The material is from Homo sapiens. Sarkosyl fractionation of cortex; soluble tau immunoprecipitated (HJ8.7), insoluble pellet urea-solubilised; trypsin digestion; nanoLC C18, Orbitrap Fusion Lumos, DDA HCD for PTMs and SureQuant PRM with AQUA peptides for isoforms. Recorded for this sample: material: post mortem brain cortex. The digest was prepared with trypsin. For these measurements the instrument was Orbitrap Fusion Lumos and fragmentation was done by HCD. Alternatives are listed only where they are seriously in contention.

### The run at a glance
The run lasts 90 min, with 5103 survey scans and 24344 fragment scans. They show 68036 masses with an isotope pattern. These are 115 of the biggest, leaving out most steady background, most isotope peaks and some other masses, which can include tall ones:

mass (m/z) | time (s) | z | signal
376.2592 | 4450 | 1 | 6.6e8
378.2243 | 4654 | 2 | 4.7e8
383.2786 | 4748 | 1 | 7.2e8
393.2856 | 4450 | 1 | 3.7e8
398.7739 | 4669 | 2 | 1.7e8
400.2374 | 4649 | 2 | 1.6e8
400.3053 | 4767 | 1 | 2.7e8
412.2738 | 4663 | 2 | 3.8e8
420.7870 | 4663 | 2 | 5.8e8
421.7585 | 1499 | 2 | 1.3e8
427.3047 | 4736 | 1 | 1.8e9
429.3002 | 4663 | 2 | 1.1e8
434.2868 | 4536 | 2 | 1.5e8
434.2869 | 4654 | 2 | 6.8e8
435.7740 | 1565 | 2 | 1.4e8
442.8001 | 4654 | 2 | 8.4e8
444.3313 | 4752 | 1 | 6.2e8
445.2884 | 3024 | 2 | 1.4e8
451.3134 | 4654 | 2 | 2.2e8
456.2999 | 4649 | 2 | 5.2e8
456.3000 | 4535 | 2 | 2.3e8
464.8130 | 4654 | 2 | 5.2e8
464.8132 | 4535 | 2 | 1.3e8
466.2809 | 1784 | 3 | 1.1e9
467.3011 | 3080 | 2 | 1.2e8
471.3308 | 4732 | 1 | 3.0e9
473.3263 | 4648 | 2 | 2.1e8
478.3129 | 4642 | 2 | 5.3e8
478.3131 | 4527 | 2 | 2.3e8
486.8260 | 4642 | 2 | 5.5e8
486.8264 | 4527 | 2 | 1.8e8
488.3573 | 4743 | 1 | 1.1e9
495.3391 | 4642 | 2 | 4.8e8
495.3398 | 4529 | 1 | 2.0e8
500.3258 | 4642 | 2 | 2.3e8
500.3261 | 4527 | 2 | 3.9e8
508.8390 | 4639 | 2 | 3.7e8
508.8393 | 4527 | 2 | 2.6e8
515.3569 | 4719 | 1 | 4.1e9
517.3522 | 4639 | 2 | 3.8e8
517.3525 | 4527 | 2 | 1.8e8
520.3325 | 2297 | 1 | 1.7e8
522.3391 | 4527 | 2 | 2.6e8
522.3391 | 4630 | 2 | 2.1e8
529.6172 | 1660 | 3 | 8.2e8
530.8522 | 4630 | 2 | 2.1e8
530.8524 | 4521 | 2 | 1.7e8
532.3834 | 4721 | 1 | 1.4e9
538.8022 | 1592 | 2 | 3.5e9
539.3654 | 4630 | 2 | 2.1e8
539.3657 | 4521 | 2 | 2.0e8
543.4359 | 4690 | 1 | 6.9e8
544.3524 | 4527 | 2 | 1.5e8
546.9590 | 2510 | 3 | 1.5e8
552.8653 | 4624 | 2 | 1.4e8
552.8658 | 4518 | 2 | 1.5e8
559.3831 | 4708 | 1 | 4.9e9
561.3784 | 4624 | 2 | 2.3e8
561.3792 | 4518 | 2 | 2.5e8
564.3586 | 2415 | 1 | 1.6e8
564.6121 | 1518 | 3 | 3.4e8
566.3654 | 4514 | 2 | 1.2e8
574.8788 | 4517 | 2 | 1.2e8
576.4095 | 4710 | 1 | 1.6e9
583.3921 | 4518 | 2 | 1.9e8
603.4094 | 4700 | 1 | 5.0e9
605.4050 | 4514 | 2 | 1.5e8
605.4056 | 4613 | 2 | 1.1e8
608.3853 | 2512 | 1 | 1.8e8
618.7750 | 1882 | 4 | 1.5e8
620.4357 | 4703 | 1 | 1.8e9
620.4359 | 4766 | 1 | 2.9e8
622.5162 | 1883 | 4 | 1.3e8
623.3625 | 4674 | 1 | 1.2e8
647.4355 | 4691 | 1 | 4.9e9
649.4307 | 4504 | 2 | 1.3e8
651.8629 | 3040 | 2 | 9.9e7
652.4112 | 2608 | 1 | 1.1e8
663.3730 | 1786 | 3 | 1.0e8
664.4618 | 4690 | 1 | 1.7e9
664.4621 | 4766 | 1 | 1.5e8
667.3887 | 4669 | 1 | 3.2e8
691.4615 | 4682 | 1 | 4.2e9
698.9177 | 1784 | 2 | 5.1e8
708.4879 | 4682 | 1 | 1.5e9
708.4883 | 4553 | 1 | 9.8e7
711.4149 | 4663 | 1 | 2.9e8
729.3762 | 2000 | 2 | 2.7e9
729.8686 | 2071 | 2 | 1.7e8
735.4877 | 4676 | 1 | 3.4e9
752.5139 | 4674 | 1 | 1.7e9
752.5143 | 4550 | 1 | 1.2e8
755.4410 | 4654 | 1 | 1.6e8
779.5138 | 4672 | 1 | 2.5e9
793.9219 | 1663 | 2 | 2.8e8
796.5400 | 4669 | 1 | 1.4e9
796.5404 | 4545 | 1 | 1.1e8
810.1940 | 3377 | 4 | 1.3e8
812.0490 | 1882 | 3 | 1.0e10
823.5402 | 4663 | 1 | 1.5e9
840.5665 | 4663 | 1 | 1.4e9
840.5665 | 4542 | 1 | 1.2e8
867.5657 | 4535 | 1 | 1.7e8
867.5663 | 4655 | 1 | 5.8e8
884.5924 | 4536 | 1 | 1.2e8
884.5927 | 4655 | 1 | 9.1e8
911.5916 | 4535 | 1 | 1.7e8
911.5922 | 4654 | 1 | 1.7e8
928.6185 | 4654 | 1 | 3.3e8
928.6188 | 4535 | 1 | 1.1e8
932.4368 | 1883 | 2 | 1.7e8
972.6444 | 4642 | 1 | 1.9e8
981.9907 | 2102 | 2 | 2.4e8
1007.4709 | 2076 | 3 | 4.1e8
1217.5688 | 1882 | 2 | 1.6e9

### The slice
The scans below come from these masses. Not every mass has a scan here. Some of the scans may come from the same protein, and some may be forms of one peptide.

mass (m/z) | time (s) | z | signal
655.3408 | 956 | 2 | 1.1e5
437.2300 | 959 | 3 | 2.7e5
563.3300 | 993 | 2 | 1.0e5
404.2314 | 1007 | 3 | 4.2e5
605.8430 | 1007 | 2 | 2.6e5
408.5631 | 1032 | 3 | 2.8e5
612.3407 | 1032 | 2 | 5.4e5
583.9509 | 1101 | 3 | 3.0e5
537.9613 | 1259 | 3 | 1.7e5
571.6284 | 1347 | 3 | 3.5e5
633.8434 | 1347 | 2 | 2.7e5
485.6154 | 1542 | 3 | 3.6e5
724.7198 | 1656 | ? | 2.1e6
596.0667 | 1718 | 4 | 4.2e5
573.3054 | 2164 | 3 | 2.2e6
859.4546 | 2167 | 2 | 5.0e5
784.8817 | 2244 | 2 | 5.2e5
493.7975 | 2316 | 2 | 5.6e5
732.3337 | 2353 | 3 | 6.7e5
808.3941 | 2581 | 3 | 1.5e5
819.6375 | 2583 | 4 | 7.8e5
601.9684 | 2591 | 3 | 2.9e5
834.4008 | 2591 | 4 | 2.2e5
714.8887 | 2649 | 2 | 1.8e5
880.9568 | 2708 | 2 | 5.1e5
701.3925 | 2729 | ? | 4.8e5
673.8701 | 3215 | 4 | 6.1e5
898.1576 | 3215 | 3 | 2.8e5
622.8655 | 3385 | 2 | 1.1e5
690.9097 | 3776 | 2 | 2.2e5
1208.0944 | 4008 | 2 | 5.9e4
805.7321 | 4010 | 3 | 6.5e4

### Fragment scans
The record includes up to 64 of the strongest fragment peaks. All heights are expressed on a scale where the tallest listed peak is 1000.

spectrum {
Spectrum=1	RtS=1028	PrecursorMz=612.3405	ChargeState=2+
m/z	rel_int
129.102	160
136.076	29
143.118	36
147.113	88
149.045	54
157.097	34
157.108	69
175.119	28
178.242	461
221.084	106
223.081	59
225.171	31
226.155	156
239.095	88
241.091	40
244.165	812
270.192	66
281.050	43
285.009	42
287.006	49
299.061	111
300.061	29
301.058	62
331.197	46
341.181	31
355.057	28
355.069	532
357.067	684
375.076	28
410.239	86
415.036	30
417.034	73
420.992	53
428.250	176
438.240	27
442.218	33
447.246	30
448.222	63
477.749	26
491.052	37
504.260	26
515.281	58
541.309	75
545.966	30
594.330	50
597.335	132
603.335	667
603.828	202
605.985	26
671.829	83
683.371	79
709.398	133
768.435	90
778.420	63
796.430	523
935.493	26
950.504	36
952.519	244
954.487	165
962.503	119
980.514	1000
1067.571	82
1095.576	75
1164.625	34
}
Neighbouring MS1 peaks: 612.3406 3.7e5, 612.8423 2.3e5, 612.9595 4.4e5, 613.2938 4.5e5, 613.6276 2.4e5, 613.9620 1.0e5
Interpreted peaks: 980.514: b10; 244.165: y2; 603.335: precursor-H2O 2+; 796.430: b8; 952.519: a10; 603.828: precursor-NH3 2+; 428.250: y4; 954.487: y10; 129.102: y1-H2O; 226.155: y2-H2O; 709.398: b7; 962.503: b10-H2O; 768.435: a8; 147.113: y1; 410.239: y4-H2O; 1067.571: y11; 683.371: y7; 541.309: b5; 270.192: b2; 778.420: b8-H2O; 515.281: y5; 331.197: y3; 447.246: b9 2+; 438.240: b9-H2O 2+; 477.749: y10 2+
Interpretation: RLPSSPASPSPK - high

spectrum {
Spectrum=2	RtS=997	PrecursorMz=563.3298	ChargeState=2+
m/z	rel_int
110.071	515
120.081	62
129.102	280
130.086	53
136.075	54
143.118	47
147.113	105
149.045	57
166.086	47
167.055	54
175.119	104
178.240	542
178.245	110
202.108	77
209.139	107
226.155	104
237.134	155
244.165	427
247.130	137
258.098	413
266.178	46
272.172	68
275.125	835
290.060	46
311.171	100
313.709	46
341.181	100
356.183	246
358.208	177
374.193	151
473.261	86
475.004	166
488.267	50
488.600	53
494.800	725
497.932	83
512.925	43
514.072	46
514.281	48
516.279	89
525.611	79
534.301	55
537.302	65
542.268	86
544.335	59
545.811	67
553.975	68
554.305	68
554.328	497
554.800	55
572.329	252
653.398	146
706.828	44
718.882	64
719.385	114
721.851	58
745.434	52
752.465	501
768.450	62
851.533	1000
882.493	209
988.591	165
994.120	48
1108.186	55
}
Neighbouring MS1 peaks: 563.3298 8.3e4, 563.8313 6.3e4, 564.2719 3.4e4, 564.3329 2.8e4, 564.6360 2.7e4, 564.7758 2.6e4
Interpreted peaks: 851.533: y8; 275.125: b2; 494.800: y9 2+; 110.071: immonium H; 752.465: y7; 554.328: y5; 244.165: y2; 129.102: y1-H2O; 572.329: b5; 356.183: b3-H2O; 882.493: b8; 358.208: y3; 988.591: y9; 237.134: HV internal; 374.193: b3; 653.398: y6; 247.130: a2; 209.139: HV-CO internal; 147.113: y1; 226.155: y2-H2O; 341.181: y3-NH3; 311.171: PVN internal; 473.261: b4; 537.302: y5-NH3; 768.450: b7; 544.335: a5; 130.086: y1-NH3
Interpretation: HHVVVPVNPK - high

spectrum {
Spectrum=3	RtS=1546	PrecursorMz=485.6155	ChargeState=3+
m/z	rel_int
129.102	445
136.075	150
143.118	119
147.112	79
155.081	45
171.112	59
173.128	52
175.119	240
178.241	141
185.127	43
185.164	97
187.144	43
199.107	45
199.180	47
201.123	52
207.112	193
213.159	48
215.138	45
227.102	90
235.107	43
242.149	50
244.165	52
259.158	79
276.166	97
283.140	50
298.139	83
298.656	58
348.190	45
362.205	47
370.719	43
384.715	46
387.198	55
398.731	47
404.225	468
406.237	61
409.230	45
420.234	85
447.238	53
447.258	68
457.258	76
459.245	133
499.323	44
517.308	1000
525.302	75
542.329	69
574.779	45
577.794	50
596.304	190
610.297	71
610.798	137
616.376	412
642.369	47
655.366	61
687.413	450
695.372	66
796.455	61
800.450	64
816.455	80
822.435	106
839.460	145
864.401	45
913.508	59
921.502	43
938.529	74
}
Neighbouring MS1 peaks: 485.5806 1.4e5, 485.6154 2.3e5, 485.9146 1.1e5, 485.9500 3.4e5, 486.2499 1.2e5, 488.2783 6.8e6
Interpreted peaks: 517.308: y4; 404.225: y3; 687.413: y6; 616.376: y5; 175.119: y1; 839.460: b7; 143.118: AV-CO internal; 822.435: b7-NH3; 276.166: y2; 185.164: VL-CO internal; 227.102: EP internal; 420.234: b7 2+; 298.139: PEA internal; 816.455: y7; 259.158: y4 2+; 457.258: y8 2+; 525.302: b4-NH3; 938.529: b8; 542.329: b4; 913.508: y8; 171.112: AV internal; 387.198: y3-NH3; 242.149: LQ internal; 213.159: VL internal; 384.715: b6 2+; 199.107: EP-CO internal; 348.190: y9 3+; 921.502: b8-NH3
Interpretation: KK[Carbamyl]IEPEAVLQTR - low or [Carbamyl]-KKIEPEAVLQTR - very low or K[Carbamyl]KIEPEAVLQTR - very low
Too few site-determining ions to place the modification firmly.

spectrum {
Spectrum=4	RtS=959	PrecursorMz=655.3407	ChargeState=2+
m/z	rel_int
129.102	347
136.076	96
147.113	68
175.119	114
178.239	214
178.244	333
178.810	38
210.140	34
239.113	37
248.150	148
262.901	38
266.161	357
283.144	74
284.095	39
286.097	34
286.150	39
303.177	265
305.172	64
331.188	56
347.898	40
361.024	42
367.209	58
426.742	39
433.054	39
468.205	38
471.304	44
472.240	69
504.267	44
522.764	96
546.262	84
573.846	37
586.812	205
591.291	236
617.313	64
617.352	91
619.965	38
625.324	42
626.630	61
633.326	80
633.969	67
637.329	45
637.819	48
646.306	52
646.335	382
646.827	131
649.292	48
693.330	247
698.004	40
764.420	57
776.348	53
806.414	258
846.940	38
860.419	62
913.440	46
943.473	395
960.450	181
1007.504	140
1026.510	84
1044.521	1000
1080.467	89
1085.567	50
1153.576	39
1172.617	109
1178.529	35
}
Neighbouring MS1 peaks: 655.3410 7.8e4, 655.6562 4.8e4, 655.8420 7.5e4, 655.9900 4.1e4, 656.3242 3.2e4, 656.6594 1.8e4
Interpreted peaks: 1044.521: y10; 943.473: y9; 646.335: precursor-H2O 2+; 266.161: b2; 303.177: y3; 806.414: y8; 693.330: y7; 586.812: y11 2+; 248.150: b2-H2O; 1007.504: b9; 646.827: precursor-NH3 2+; 175.119: y1; 1172.617: y11; 522.764: y10 2+; 617.352: b5; 1026.510: y10-H2O; 546.262: y6; 472.240: y9 2+; 367.209: b3; 764.420: b6; 504.267: b4; 286.150: y3-NH3; 239.113: TH internal
Interpretation: HKTHIFGADGAR - high

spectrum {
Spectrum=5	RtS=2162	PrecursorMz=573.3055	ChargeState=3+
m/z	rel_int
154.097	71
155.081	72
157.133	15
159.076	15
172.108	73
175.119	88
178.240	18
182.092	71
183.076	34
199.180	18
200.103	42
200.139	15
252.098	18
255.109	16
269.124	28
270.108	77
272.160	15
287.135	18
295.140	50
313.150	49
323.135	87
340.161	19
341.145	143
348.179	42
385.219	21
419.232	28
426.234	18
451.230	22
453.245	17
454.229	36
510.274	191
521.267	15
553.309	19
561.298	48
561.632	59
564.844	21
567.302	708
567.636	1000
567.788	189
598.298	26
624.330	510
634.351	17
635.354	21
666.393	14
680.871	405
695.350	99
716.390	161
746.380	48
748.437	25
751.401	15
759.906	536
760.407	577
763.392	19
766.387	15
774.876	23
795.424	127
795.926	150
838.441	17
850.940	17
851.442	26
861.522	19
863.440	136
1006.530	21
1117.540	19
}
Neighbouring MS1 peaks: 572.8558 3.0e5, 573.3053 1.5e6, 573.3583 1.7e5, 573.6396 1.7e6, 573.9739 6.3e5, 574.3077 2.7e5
Interpreted peaks: 567.636: precursor-H2O 3+ M+1; 567.302: precursor-H2O 3+; 760.407: y13 2+ M+1; 759.906: y13 2+; 624.330: y10 2+; 680.871: y11 2+; 510.274: y8 2+; 567.788: y9 2+; 716.390: y12 2+; 795.926: y14 2+ M+1; 341.145: b4-NH3; 863.440: y7; 795.424: y14 2+; 695.350: y5; 175.119: y1; 270.108: b3-NH3; 172.108: a2; 182.092: b2-H2O; 348.179: y5 2+; 200.103: b2; 454.229: b5-NH3; 183.076: b2-NH3; 269.124: b3-H2O; 419.232: b8-H2O 2+; 598.298: y4; 451.230: y3; 385.219: IDR internal; 1006.530: b10-NH3; 340.161: b4-H2O; 1117.540: y9-NH3; 763.392: b14-H2O 2+; 287.135: b3; 453.245: b5-H2O; 838.441: b8-NH3; 766.387: y6; 159.076: AS internal; 272.160: SAL internal
Interpretation: QASALIDRPAPFFER - high

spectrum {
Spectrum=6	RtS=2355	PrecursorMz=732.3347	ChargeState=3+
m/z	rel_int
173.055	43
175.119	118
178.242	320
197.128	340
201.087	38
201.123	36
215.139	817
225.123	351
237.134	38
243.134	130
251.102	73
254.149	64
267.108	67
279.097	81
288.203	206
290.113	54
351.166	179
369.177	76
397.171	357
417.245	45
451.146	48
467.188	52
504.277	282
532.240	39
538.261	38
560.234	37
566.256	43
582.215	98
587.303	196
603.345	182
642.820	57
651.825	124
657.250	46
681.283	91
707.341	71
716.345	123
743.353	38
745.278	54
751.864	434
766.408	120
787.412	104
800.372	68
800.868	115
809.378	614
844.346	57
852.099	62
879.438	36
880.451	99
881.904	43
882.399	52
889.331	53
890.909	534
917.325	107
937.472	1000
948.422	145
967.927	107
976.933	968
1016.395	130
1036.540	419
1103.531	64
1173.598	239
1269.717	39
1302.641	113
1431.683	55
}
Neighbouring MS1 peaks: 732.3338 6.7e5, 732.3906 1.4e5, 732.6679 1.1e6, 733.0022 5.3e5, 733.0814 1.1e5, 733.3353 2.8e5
Interpreted peaks: 937.472: y8; 976.933: y17 2+; 215.139: a2; 809.378: y14 2+; 890.909: y15 2+; 751.864: y13 2+; 1036.540: y9; 397.171: b4-H2O; 225.123: b2-H2O; 504.277: y4; 1173.598: y10; 288.203: y2; 587.303: y10 2+; 603.345: y5; 948.422: y16 2+; 243.134: b2; 651.825: y11 2+; 716.345: y12 2+; 766.408: y6; 175.119: y1; 800.868: y14-NH3 2+; 1302.641: y11; 967.927: y17-H2O 2+; 880.451: y7; 279.097: DY internal; 251.102: DY-CO internal; 707.341: y12-H2O 2+; 800.372: y14-H2O 2+; 267.108: EH internal; 642.820: y11-H2O 2+; 1431.683: y12; 882.399: y15-NH3 2+; 467.188: AEEH internal; 451.146: GDYD internal; 417.245: y3; 173.055: GD internal; 881.904: y15-H2O 2+; 743.353: y13-NH3 2+; 237.134: HV internal; 201.087: AE internal; 560.234: b5-H2O
Interpretation: ELGDYDAEEHVGNYVSELR - high

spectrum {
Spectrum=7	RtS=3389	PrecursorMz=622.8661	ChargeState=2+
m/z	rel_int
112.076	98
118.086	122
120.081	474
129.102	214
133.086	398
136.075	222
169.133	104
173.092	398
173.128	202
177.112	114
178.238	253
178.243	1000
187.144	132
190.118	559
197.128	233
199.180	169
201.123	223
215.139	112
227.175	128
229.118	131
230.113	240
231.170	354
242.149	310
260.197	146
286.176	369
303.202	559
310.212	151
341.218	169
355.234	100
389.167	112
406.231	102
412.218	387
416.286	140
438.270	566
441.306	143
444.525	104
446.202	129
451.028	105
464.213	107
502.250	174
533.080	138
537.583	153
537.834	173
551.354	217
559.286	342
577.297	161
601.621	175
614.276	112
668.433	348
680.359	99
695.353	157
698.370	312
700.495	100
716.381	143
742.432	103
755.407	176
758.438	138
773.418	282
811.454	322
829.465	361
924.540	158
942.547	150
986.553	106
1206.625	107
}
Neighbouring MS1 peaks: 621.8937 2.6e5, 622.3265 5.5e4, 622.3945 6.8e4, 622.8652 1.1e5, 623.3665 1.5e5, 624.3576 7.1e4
Interpreted peaks: 120.081: immonium F; 231.170: y2; 668.433: y6; 559.286: b6-H2O; 773.418: b8; 230.113: b3; 755.407: b8-H2O; 341.218: y3-H2O; 577.297: b6; 446.202: b5-H2O; 118.086: y1; 464.213: b5
Interpretation: TGAFSIPVIQIV - high

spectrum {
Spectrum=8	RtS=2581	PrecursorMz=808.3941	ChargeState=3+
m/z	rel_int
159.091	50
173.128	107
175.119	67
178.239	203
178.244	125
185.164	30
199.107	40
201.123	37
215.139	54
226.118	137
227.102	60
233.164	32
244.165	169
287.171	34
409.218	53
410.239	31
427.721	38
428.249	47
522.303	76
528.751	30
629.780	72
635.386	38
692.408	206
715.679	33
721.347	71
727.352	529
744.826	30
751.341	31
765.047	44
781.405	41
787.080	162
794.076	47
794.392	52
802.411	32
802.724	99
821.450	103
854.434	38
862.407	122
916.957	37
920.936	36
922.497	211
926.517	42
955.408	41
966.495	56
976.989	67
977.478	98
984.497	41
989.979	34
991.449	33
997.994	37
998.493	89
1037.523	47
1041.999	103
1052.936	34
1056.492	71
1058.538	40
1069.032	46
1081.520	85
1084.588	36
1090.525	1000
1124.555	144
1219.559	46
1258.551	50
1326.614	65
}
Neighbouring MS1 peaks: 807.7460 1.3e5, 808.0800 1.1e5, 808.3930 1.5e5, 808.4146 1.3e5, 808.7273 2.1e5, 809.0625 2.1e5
Interpreted peaks: 1090.525: y19 2+; 727.352: y19 3+; 922.497: y8; 692.408: y6; 1124.555: y10; 226.118: b2-H2O; 821.450: y7; 1041.999: y18 2+; 802.724: precursor-NH3 3+; 977.478: y17 2+; 1081.520: b19 2+; 522.303: y4; 175.119: y1; 1326.614: y12; 227.102: PE internal; 409.218: y3; 1037.523: y9; 765.047: y20 3+; 199.107: PE-CO internal; 854.434: b7; 427.721: b7 2+; 635.386: y5; 920.936: y16 2+; 751.341: b13 2+
Interpretation: [Carbamyl]-SLPELDRDKSDSDTEGLLFSR - fairly high

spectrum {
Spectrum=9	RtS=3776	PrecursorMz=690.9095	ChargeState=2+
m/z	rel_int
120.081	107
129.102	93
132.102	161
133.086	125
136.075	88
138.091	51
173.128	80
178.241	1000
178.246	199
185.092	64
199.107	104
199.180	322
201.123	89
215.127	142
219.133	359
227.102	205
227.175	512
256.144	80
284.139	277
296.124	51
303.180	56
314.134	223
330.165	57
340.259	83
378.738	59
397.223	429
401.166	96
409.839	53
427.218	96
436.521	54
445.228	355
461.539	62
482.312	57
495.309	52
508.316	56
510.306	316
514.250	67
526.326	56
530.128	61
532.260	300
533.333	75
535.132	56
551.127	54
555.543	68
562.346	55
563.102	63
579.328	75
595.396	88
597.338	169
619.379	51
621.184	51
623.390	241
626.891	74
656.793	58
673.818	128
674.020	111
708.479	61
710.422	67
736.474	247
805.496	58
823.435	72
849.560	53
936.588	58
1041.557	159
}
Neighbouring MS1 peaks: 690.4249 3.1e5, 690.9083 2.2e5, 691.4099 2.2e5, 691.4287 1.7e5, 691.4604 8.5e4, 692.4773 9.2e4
Interpreted peaks: 227.175: b2; 397.223: IPW internal; 219.133: y2; 445.228: y4; 199.180: a2; 510.306: LIPW internal; 532.260: y5; 736.474: b6; 623.390: b5; 314.134: SPE internal; 597.338: PWLLS internal; 132.102: y1; 1041.557: y9; 427.218: y4-H2O; 401.166: SPES internal; 201.123: y2-H2O; 595.396: a5; 340.259: b3; 514.250: y5-H2O; 708.479: a6; 936.588: b8; 330.165: y3-H2O; 849.560: b7; 296.124: SPE-H2O internal
Interpretation: ILIPWLLSPESL - high

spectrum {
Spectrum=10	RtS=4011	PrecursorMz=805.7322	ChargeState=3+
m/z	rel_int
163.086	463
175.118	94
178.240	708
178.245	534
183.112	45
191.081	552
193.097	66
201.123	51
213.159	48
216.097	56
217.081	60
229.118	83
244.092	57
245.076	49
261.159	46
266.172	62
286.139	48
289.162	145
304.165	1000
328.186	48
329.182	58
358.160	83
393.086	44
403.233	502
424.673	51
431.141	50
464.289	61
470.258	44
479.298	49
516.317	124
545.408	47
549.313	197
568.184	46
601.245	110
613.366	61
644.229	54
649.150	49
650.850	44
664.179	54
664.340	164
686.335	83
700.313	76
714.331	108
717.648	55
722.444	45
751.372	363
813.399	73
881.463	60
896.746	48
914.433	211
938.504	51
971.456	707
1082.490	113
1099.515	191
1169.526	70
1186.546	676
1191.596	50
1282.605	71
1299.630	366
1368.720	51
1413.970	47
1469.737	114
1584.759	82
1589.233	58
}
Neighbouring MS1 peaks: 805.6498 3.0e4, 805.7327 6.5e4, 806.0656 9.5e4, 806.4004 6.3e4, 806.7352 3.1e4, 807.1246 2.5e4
Interpreted peaks: 304.165: b2; 971.456: y8; 1186.546: y10; 191.081: b1; 403.233: b3; 163.086: a1; 1299.630: y11; 751.372: y6; 914.433: y7; 549.313: y4; 1099.515: y9; 664.340: y5; 289.162: y2; 516.317: b4; 1469.737: y13; 1082.490: y9-NH3; 175.118: y1; 358.160: LDE internal; 229.118: LD internal; 1584.759: y14; 1282.605: y11-NH3; 1169.526: y10-NH3; 217.081: DE-CO internal; 329.182: LSQ internal; 244.092: ADG internal; 216.097: SQ internal; 201.123: LS internal; 431.141: DEAD internal; 245.076: DE internal; 328.186: VLD internal; 213.159: LV internal; 286.139: DGL internal; 261.159: FI internal; 183.112: LS-H2O internal
Interpretation: [Carbamyl]-FLVLDEADGLLSQGYSDFINR - fairly high

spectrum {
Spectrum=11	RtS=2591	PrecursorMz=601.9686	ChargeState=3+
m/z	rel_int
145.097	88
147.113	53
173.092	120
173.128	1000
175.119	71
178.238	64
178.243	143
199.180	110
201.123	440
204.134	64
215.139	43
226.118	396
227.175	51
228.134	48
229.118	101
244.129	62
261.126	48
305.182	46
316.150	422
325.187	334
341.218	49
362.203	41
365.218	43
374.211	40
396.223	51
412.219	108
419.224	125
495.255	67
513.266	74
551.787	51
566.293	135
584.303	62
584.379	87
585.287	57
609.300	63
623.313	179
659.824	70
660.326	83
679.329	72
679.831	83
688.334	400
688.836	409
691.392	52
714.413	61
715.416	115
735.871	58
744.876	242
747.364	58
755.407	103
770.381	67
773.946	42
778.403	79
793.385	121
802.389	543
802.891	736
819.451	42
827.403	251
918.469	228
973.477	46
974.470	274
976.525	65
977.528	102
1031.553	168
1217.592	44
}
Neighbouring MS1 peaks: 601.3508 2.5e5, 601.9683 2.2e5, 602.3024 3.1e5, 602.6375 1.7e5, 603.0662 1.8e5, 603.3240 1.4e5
Interpreted peaks: 173.128: a2; 802.891: y16 2+ M+1; 802.389: y16 2+; 201.123: b2; 316.150: b3; 688.836: y14 2+ M+1; 688.334: y14 2+; 974.470: y10; 827.403: y9; 744.876: y15 2+; 623.313: y7; 566.293: y6; 419.224: y5; 793.385: y16-H2O 2+; 173.092: y4-NH3 2+; 229.118: LD internal; 679.831: y14-H2O 2+ M+1; 660.326: y13 2+ M+1; 679.329: y14-H2O 2+; 659.824: y13 2+; 770.381: y8; 204.134: y2; 609.300: y12 2+; 244.129: DK internal; 735.871: y15-H2O 2+; 147.113: y1; 551.787: y11 2+; 305.182: y3; 1217.592: y12; 362.203: y4
Interpretation: SLDLGTDKFGFGFGGTGK - high

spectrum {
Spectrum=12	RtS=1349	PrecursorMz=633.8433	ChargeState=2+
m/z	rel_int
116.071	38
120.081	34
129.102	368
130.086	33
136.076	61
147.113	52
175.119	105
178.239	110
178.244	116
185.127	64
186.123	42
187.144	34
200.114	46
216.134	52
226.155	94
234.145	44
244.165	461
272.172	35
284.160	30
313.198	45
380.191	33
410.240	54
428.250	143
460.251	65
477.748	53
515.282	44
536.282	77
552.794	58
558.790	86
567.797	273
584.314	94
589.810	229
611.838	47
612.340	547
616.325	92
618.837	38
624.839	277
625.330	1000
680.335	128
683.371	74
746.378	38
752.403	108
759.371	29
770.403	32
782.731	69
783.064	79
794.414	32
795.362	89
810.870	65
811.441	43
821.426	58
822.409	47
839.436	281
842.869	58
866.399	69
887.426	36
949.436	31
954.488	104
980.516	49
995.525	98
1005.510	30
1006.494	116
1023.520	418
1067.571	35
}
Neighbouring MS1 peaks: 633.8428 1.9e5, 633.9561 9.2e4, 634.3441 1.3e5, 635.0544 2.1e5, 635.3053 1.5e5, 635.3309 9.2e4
Relative to scan 1, this peptide measures about 43.01 Da heavier. Shared peaks include scan 1's y1, y2, y4, y5, y7, y10, y10 2+ and y11. Moved by the same mass: that scan's b2 to 313.198, b5 to 584.314, b7 to 752.403, b8 to 839.436, b10 to 1023.520.
Interpreted peaks: 625.330: precursor-NH3 2+; 244.165: y2; 1023.520: b10; 129.102: y1-H2O; 839.436: b8; 624.839: precursor-H2O 2+; 428.250: y4; 1006.494: b10-NH3; 752.403: b7; 954.488: y10; 995.525: a10; 584.314: b5; 226.155: y2-H2O; 683.371: y7; 821.426: b8-H2O; 410.240: y4-H2O; 477.748: y10 2+; 147.113: y1; 822.409: b8-NH3; 200.114: b1; 313.198: b2; 515.282: y5; 811.441: a8; 1067.571: y11; 130.086: y1-NH3; 770.403: y8; 1005.510: b10-H2O
Interpretation: [Carbamyl]-RLPSSPASPSPK - medium

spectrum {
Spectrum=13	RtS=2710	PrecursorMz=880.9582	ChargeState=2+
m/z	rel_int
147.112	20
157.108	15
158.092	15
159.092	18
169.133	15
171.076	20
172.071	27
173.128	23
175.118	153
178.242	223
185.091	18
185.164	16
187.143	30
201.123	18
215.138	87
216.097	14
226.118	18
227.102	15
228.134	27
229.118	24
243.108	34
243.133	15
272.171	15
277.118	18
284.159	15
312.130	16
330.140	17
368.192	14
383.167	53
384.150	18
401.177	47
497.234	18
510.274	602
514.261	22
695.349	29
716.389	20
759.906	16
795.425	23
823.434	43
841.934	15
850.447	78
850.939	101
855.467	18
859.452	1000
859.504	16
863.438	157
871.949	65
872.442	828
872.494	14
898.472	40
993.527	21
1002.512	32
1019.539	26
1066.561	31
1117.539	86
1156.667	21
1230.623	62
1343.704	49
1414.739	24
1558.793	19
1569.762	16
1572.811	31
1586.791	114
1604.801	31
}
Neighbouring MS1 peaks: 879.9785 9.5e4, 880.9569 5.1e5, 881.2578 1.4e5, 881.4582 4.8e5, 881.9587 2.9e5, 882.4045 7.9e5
Relative to scan 5, the neutral mass is about 43.01 Da heavier. Shared peaks include scan 5's y1, y5, y7, y8 2+, y12 2+, y13 2+ and y14 2+. Moved by the same mass: scan 5's b2 to 243.108, b3 to 330.140.
Interpreted peaks: 872.442: precursor-NH3 2+; 510.274: y8 2+; 863.438: y7; 175.118: y1; 1586.791: b14; 1117.539: y9-NH3; 871.949: precursor-H2O 2+; 1230.623: y10-NH3; 383.167: b4-H2O; 1343.704: y11-NH3; 401.177: b4; 898.472: b8; 243.108: b2; 1002.512: y8-NH3; 1572.811: y14-NH3; 1066.561: b10; 695.349: y5; 172.071: b1; 1019.539: y8; 1414.739: y12-NH3; 229.118: ID internal; 795.425: y14 2+; 514.261: b5; 716.389: y12 2+; 1558.793: a14; 497.234: b5-NH3; 277.118: FE internal; 384.150: b4-NH3; 201.123: ID-CO internal; 330.140: b3; 1569.762: b14-NH3; 312.130: b3-H2O; 759.906: y13 2+; 158.092: y1-NH3; 157.108: y1-H2O
Interpretation: [Carbamyl]-QASALIDRPAPFFER - fairly high

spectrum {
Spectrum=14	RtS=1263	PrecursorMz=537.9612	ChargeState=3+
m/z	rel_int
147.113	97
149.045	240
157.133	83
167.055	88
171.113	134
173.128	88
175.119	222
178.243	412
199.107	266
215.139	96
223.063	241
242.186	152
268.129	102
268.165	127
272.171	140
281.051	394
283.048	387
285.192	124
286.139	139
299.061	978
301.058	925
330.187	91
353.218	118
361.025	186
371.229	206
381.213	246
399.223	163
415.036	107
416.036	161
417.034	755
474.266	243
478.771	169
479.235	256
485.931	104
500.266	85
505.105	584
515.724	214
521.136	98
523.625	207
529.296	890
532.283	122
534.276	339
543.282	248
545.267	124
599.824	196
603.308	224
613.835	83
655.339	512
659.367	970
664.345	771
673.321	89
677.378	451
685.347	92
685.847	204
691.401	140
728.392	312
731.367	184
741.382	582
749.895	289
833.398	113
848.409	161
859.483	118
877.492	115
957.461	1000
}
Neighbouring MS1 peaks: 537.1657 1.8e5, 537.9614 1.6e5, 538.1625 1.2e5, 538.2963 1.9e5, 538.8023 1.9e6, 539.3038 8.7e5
Interpreted peaks: 957.461: y8; 664.345: y11 2+; 741.382: y12-NH3 2+; 655.339: y11-H2O 2+; 534.276: y9-H2O 2+; 749.895: y12 2+; 199.107: b3-NH3 2+; 479.235: y8 2+; 543.282: y9 2+; 474.266: y4; 603.308: y5; 175.119: y1; 371.229: ELK internal; 599.824: y10 2+; 731.367: y6; 272.171: y2; 268.165: b2-NH3; 285.192: b2; 532.283: precursor-NH3 3+; 353.218: ELK-H2O internal; 500.266: y12 3+
Interpretation: IK[Carbamyl]ELKPEQETTPR - low or [Carbamyl]-IKELKPEQETTPR - very low
Too few site-determining ions to place the modification firmly.

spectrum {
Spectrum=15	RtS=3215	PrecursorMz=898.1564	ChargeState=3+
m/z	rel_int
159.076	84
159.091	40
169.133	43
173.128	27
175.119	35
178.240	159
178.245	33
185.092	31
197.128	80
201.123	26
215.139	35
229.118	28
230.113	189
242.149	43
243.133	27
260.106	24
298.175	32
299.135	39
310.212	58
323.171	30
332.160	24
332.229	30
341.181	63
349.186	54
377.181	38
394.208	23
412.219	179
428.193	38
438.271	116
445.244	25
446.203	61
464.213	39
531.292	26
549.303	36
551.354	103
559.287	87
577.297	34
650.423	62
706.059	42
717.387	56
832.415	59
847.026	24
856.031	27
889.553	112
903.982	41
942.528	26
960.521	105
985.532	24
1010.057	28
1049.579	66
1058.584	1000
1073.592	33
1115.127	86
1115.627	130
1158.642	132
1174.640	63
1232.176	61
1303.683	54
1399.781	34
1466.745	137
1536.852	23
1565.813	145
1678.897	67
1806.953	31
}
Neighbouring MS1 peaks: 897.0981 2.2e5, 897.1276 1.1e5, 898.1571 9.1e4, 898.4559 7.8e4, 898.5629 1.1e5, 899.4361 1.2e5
Compared with scan 7, the neutral mass is about 1447.73 Da heavier. Shared peaks include that scan's b3, b5 and b6. Shifted by that mass: scan 7's y1 to 1565.813 (y13 here), y2 to 1678.897 (y14 here).
Interpreted peaks: 1058.584: y18 2+; 230.113: b3; 1565.813: y13; 1466.745: y12; 1158.642: y20 2+; 1115.627: y19 2+ M+1; 438.271: PVIQ internal; 551.354: PVIQI internal; 559.287: b6-H2O; 1115.127: y19 2+; 159.076: b2; 197.128: PV internal; 1678.897: y14; 1049.579: y18-H2O 2+; 1174.640: y10; 650.423: PVIQIV internal; 1232.176: y21 2+; 446.203: b5-H2O; 832.415: y7; 310.212: IPV internal; 717.387: y6; 349.186: a4; 1303.683: y11; 242.149: IQ internal; 169.133: PV-CO internal; 903.982: y15 2+; 464.213: b5; 377.181: b4; 549.303: a6; 215.139: TL internal; 577.297: b6; 1073.592: y9; 298.175: SIP internal; 1806.953: y15; 332.229: y3; 1010.057: y17 2+; 173.128: SI-CO internal; 201.123: SI internal; 445.244: FSIP internal
Interpretation: TGAFSIPVIQIVYETLKDQQEGKK - high

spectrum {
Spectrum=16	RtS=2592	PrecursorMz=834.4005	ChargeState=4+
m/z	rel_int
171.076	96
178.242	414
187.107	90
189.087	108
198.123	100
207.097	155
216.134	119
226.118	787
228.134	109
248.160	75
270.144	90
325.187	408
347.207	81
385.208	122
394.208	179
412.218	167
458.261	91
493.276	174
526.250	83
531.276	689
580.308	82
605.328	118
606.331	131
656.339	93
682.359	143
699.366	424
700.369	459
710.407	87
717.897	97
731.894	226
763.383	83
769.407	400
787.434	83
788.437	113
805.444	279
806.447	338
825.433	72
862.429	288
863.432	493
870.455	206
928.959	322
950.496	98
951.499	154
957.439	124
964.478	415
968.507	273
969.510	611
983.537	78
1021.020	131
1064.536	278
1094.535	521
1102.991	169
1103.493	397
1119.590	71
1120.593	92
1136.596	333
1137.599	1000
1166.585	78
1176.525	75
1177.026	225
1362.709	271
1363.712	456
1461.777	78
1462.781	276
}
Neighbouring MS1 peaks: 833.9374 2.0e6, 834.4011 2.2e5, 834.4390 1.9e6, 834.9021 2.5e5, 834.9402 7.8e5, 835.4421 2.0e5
Interpreted peaks: 769.407: y7; 1103.493: b19 2+ M+1; 870.455: y8; 1102.991: b19 2+; 385.208: y7 2+; 458.261: b4; 983.537: y9; 1176.525: b20 2+
Interpretation: IDKTDYMVGSYGPRAEEYEFLTPVEEAPK - low

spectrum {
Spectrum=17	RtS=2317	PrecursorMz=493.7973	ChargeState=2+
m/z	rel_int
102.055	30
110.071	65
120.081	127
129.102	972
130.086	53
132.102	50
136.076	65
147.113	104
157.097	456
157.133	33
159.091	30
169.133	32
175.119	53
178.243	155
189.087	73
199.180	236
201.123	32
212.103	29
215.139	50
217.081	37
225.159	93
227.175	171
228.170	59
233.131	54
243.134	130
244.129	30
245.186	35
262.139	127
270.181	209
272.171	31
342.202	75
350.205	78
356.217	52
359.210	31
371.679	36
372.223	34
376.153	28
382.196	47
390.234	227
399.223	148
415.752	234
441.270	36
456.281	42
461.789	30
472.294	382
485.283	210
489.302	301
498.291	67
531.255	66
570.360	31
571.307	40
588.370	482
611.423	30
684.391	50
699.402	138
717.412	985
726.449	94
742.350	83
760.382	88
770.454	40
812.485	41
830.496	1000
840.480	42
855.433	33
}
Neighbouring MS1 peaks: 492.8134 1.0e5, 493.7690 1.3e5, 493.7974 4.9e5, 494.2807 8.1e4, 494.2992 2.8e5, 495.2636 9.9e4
Interpreted peaks: 830.496: y7; 717.412: y6; 129.102: a2; 157.097: b2; 489.302: y4; 415.752: y7 2+; 390.234: y3; 485.283: precursor-NH3 2+; 270.181: b3; 699.402: y6-H2O; 262.139: y2; 147.113: y1; 350.205: y6-H2O 2+; 342.202: LDL internal; 498.291: b5; 228.170: VK internal; 130.086: y1-NH3; 840.480: b8; 456.281: y8-H2O 2+; 812.485: y7-H2O; 441.270: VLDL internal; 372.223: y3-H2O; 359.210: y6 2+; 244.129: y2-H2O
Interpretation: GVLDLVKDK - medium

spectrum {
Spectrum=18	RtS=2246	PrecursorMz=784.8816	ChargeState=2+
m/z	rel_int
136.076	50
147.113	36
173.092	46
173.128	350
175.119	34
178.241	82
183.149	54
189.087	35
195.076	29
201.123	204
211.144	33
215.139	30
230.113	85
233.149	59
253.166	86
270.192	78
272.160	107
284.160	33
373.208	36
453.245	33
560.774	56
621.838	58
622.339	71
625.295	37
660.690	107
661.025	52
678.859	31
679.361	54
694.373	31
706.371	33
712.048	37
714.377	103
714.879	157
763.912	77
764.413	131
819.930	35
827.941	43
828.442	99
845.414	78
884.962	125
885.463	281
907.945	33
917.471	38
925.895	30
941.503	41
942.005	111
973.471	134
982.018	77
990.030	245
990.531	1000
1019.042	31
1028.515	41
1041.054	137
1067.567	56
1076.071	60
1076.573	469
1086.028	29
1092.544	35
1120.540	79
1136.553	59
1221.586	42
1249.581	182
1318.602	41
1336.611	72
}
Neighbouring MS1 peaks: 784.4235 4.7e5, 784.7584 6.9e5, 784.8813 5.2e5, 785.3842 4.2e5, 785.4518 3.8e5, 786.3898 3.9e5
Interpreted peaks: 1249.581: b10; 973.471: b8; 253.166: b2-NH3; 1120.540: b9; 270.192: b2; 845.414: b7; 1336.611: b11; 233.149: y2; 560.774: b9 2+; 136.076: immonium Y; 1221.586: a10; 1318.602: b11-H2O; 625.295: b10 2+; 1092.544: a9; 215.139: y2-H2O
Interpretation: IRPGEYEQFESTI - high

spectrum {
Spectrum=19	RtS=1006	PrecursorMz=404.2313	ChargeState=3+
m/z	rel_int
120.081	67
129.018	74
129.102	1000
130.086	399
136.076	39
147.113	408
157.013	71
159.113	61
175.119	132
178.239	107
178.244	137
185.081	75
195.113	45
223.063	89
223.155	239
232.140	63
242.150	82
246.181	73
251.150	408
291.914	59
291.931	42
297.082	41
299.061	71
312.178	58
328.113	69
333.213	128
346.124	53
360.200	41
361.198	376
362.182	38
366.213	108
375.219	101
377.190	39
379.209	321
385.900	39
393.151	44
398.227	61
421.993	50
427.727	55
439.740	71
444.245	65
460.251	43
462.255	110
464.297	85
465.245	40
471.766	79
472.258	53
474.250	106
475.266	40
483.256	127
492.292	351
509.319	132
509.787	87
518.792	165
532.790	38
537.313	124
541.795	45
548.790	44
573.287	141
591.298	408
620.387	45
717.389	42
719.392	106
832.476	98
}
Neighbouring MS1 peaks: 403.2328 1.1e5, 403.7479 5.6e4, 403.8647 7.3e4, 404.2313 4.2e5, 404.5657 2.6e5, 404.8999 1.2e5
Interpreted peaks: 129.102: y1-H2O; 591.298: y5; 251.150: b2; 147.113: y1; 130.086: y1-NH3; 361.198: b3-H2O; 492.292: b4; 379.209: b3; 223.155: a2; 573.287: y5-H2O; 333.213: y3; 483.256: b8 2+; 537.313: y9 2+; 462.255: y4; 366.213: b6-H2O 2+; 474.250: b8-H2O 2+; 719.392: y6; 375.219: b6 2+; 832.476: y7; 464.297: a4; 242.150: LQ internal; 471.766: y8-H2O 2+; 246.181: y2; 439.740: b7 2+; 328.113: EES-H2O internal; 444.245: y4-H2O; 398.227: precursor-H2O 3+; 346.124: EES internal; 472.258: y8-NH3 2+; 620.387: b5; 360.200: y6 2+; 475.266: b4-NH3; 362.182: b3-NH3; 532.790: b9 2+
Interpretation: HLQLKEESVK - high

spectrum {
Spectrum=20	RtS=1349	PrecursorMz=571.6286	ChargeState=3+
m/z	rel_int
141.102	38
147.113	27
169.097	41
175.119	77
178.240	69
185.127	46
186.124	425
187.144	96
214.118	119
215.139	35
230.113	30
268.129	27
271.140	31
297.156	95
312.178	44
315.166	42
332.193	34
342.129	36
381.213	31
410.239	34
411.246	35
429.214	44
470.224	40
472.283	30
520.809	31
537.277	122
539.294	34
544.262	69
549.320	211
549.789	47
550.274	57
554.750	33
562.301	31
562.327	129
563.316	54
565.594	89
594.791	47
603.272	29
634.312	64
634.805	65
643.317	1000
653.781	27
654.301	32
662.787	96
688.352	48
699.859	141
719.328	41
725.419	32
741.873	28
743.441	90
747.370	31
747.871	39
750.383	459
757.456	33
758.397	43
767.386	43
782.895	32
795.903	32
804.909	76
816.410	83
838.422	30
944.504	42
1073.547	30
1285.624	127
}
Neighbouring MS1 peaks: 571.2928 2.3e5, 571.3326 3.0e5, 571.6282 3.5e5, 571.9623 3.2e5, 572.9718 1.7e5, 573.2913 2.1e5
Interpreted peaks: 643.317: y10 2+; 750.383: y12 2+; 186.124: a2; 699.859: y11 2+; 1285.624: y10; 537.277: y8 2+; 214.118: b2; 187.144: TL-CO internal; 297.156: b3-H2O; 816.410: y6; 175.119: y1; 634.805: y10-NH3 2+; 634.312: y10-H2O 2+; 688.352: y5; 594.791: y9 2+; 312.178: y2; 315.166: b3; 944.504: y7; 470.224: PDEK internal; 342.129: PDE internal; 215.139: TL internal; 411.246: y3; 410.239: b4-H2O; 1073.547: y8; 741.873: y12-NH3 2+
Interpretation: NVTLPDEKQNYVHR - high

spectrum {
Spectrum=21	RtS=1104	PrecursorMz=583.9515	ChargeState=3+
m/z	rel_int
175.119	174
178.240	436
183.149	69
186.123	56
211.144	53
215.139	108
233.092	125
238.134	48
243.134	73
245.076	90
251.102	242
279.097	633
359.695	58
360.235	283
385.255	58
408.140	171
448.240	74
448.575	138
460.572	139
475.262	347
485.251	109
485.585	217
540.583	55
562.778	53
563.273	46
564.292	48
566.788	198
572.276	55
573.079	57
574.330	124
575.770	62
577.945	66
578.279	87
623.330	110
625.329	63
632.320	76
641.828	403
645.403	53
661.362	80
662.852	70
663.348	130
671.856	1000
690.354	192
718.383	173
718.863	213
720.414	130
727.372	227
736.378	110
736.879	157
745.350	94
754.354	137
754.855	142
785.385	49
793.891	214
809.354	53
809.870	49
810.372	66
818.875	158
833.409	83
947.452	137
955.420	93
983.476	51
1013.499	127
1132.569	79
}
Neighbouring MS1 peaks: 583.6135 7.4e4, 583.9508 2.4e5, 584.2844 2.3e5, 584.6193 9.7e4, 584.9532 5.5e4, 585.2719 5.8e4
Interpreted peaks: 671.856: y13 2+; 279.097: b2; 475.262: y4; 360.235: y3; 251.102: a2; 727.372: y14-H2O 2+; 793.891: y15 2+; 566.788: y11 2+; 175.119: y1; 718.383: y7; 408.140: b3; 736.879: y14 2+ M+1; 947.452: y9; 663.348: y13-NH3 2+; 574.330: y5; 623.330: y12 2+; 736.378: y14 2+; 245.076: DE internal; 578.279: precursor-NH3 3+; 833.409: y8; 661.362: y6; 1132.569: y11; 448.240: y13 3+; 662.852: y13-H2O 2+; 183.149: PL-CO internal; 577.945: precursor-H2O 3+; 625.329: PLGKND internal; 359.695: y7 2+; 186.123: GK internal; 211.144: PL internal; 785.385: b7-H2O; 238.134: y4 2+
Interpretation: YDEPLGKNDGSVN[Deamidated]GKR - high

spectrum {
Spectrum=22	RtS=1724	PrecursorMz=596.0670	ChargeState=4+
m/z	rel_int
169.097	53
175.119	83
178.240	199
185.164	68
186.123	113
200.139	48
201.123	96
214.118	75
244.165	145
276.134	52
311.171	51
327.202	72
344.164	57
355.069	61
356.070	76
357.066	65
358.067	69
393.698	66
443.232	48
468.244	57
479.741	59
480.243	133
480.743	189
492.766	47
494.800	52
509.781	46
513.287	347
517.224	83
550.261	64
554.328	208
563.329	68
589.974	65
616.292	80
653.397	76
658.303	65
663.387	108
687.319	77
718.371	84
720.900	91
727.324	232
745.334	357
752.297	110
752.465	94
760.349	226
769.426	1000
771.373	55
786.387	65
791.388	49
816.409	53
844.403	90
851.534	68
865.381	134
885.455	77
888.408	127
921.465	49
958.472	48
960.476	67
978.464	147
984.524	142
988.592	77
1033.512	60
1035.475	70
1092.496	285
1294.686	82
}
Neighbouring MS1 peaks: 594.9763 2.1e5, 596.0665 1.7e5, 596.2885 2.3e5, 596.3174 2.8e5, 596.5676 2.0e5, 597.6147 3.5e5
Relative to scan 2, this peptide measures about 1255.59 Da heavier. Recurring here: scan 2's y2, y5, y6, y7, y8, y9 and y9 2+.
Interpreted peaks: 769.426: y14 2+; 745.334: b7; 513.287: y14 3+; 727.324: b7-H2O; 554.328: y5; 244.165: y2; 186.123: KG internal; 663.387: y12 2+; 201.123: a2; 752.465: y7; 720.900: y13 2+; 844.403: b8; 687.319: PDTVHH internal; 988.592: y9; 653.397: y6; 214.118: VN internal; 327.202: y6 2+; 563.329: y10 2+; 851.534: y8; 658.303: b6; 550.261: PDTVH internal; 816.409: a8; 494.800: y9 2+; 311.171: PVN internal
Interpretation: DLKGEDSVPDTVHHVVVPVNPK - high

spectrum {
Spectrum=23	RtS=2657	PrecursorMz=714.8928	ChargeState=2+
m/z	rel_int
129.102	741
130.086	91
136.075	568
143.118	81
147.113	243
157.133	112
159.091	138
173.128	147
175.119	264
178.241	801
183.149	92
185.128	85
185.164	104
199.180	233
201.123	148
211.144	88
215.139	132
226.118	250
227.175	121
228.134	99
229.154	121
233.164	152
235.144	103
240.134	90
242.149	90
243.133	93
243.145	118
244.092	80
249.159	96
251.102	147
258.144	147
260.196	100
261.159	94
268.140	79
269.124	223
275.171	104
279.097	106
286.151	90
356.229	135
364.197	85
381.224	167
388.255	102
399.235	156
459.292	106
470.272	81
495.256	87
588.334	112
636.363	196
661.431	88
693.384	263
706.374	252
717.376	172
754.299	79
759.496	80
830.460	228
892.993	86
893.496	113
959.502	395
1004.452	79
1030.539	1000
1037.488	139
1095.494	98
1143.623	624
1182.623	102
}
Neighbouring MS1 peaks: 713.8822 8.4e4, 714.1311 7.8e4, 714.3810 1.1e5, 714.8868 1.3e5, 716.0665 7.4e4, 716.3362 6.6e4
Interpreted peaks: 1030.539: y9; 129.102: y1-H2O; 1143.623: y10; 959.502: y8; 706.374: precursor-NH3 2+; 147.113: y1; 830.460: y7; 269.124: b2-NH3; 381.224: b3-H2O; 399.235: b3; 356.229: y3-H2O; 260.196: y2; 130.086: y1-NH3; 286.151: b2; 364.197: b6 2+; 470.272: b4; 268.140: b2-H2O
Interpretation: RELAEQTLNNIK - high

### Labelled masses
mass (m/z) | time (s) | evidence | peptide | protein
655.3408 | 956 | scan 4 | HKTHIFGADGAR | NUBPL
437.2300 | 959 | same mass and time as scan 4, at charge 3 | HKTHIFGADGAR | NUBPL
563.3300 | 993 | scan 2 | HHVVVPVNPK | DDX1
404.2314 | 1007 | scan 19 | HLQLKEESVK | ATL1
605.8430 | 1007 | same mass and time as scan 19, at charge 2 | HLQLKEESVK | ATL1
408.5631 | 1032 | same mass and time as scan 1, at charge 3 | RLPSSPASPSPK | EPB41L1
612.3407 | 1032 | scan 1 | RLPSSPASPSPK | EPB41L1
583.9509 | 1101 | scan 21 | YDEPLGKNDGSVN[Deamidated]GKR | TBCB
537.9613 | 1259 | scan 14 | IK[Carbamyl]ELKPEQETTPR (only a guess) | EPB41L1, if the peptide is right
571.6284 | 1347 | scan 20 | NVTLPDEKQNYVHR | DDX1
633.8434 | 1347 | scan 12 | [Carbamyl]-RLPSSPASPSPK (uncertain) | EPB41L1, if the peptide is right
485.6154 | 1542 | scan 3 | KK[Carbamyl]IEPEAVLQTR (site uncertain) | EPB41L1
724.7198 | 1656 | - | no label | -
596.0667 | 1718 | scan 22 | DLKGEDSVPDTVHHVVVPVNPK | DDX1
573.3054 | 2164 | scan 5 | QASALIDRPAPFFER | EPB41L1
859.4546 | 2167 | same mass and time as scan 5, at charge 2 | QASALIDRPAPFFER | EPB41L1
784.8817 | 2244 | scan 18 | IRPGEYEQFESTI | EPB41L1
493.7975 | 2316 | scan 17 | GVLDLVKDK (uncertain) | -
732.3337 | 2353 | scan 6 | ELGDYDAEEHVGNYVSELR | EPB41L1
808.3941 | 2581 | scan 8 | [Carbamyl]-SLPELDRDKSDSDTEGLLFSR | EPB41L1
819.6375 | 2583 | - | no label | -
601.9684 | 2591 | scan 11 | SLDLGTDKFGFGFGGTGK | DDX1
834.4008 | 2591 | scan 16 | IDKTDYMVGSYGPRAEEYEFLTPVEEAPK (uncertain) | ARHGDIA, if the peptide is right
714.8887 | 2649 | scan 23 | RELAEQTLNNIK | DDX1
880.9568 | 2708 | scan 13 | [Carbamyl]-QASALIDRPAPFFER | EPB41L1
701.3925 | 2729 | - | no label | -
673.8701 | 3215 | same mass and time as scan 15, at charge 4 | TGAFSIPVIQIVYETLKDQQEGKK | DDX1
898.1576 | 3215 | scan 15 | TGAFSIPVIQIVYETLKDQQEGKK | DDX1
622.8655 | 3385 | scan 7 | TGAFSIPVIQIV | DDX1
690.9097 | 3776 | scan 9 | ILIPWLLSPESL | ATL1
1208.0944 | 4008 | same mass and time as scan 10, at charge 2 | [Carbamyl]-FLVLDEADGLLSQGYSDFINR | DDX1
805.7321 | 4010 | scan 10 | [Carbamyl]-FLVLDEADGLLSQGYSDFINR | DDX1

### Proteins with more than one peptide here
- Scans 1, 3, 5, 6, 8, 13 and 18: 6 peptides of Band 4.1-like protein 1 (EPB41L1, Q9H4G0). These scans cover residues 223-241, 338-350, 405-419, 537-548, 639-659 and 709-720 of its 881 residues. Scans 12 and 14 may belong here too.
- Scans 2, 7, 10, 11, 15, 20, 22 and 23: 8 peptides of ATP-dependent RNA helicase DDX1 (DDX1, Q92499). These scans cover residues 53-76, 155-172, 296-307, 366-386, 430-451 and 589-602 of its 740 residues.
- Scans 9 and 19: 2 peptides of Atlastin-1 (ATL1, Q8WXF7). These scans cover residues 299-310 and 391-400 of its 558 residues.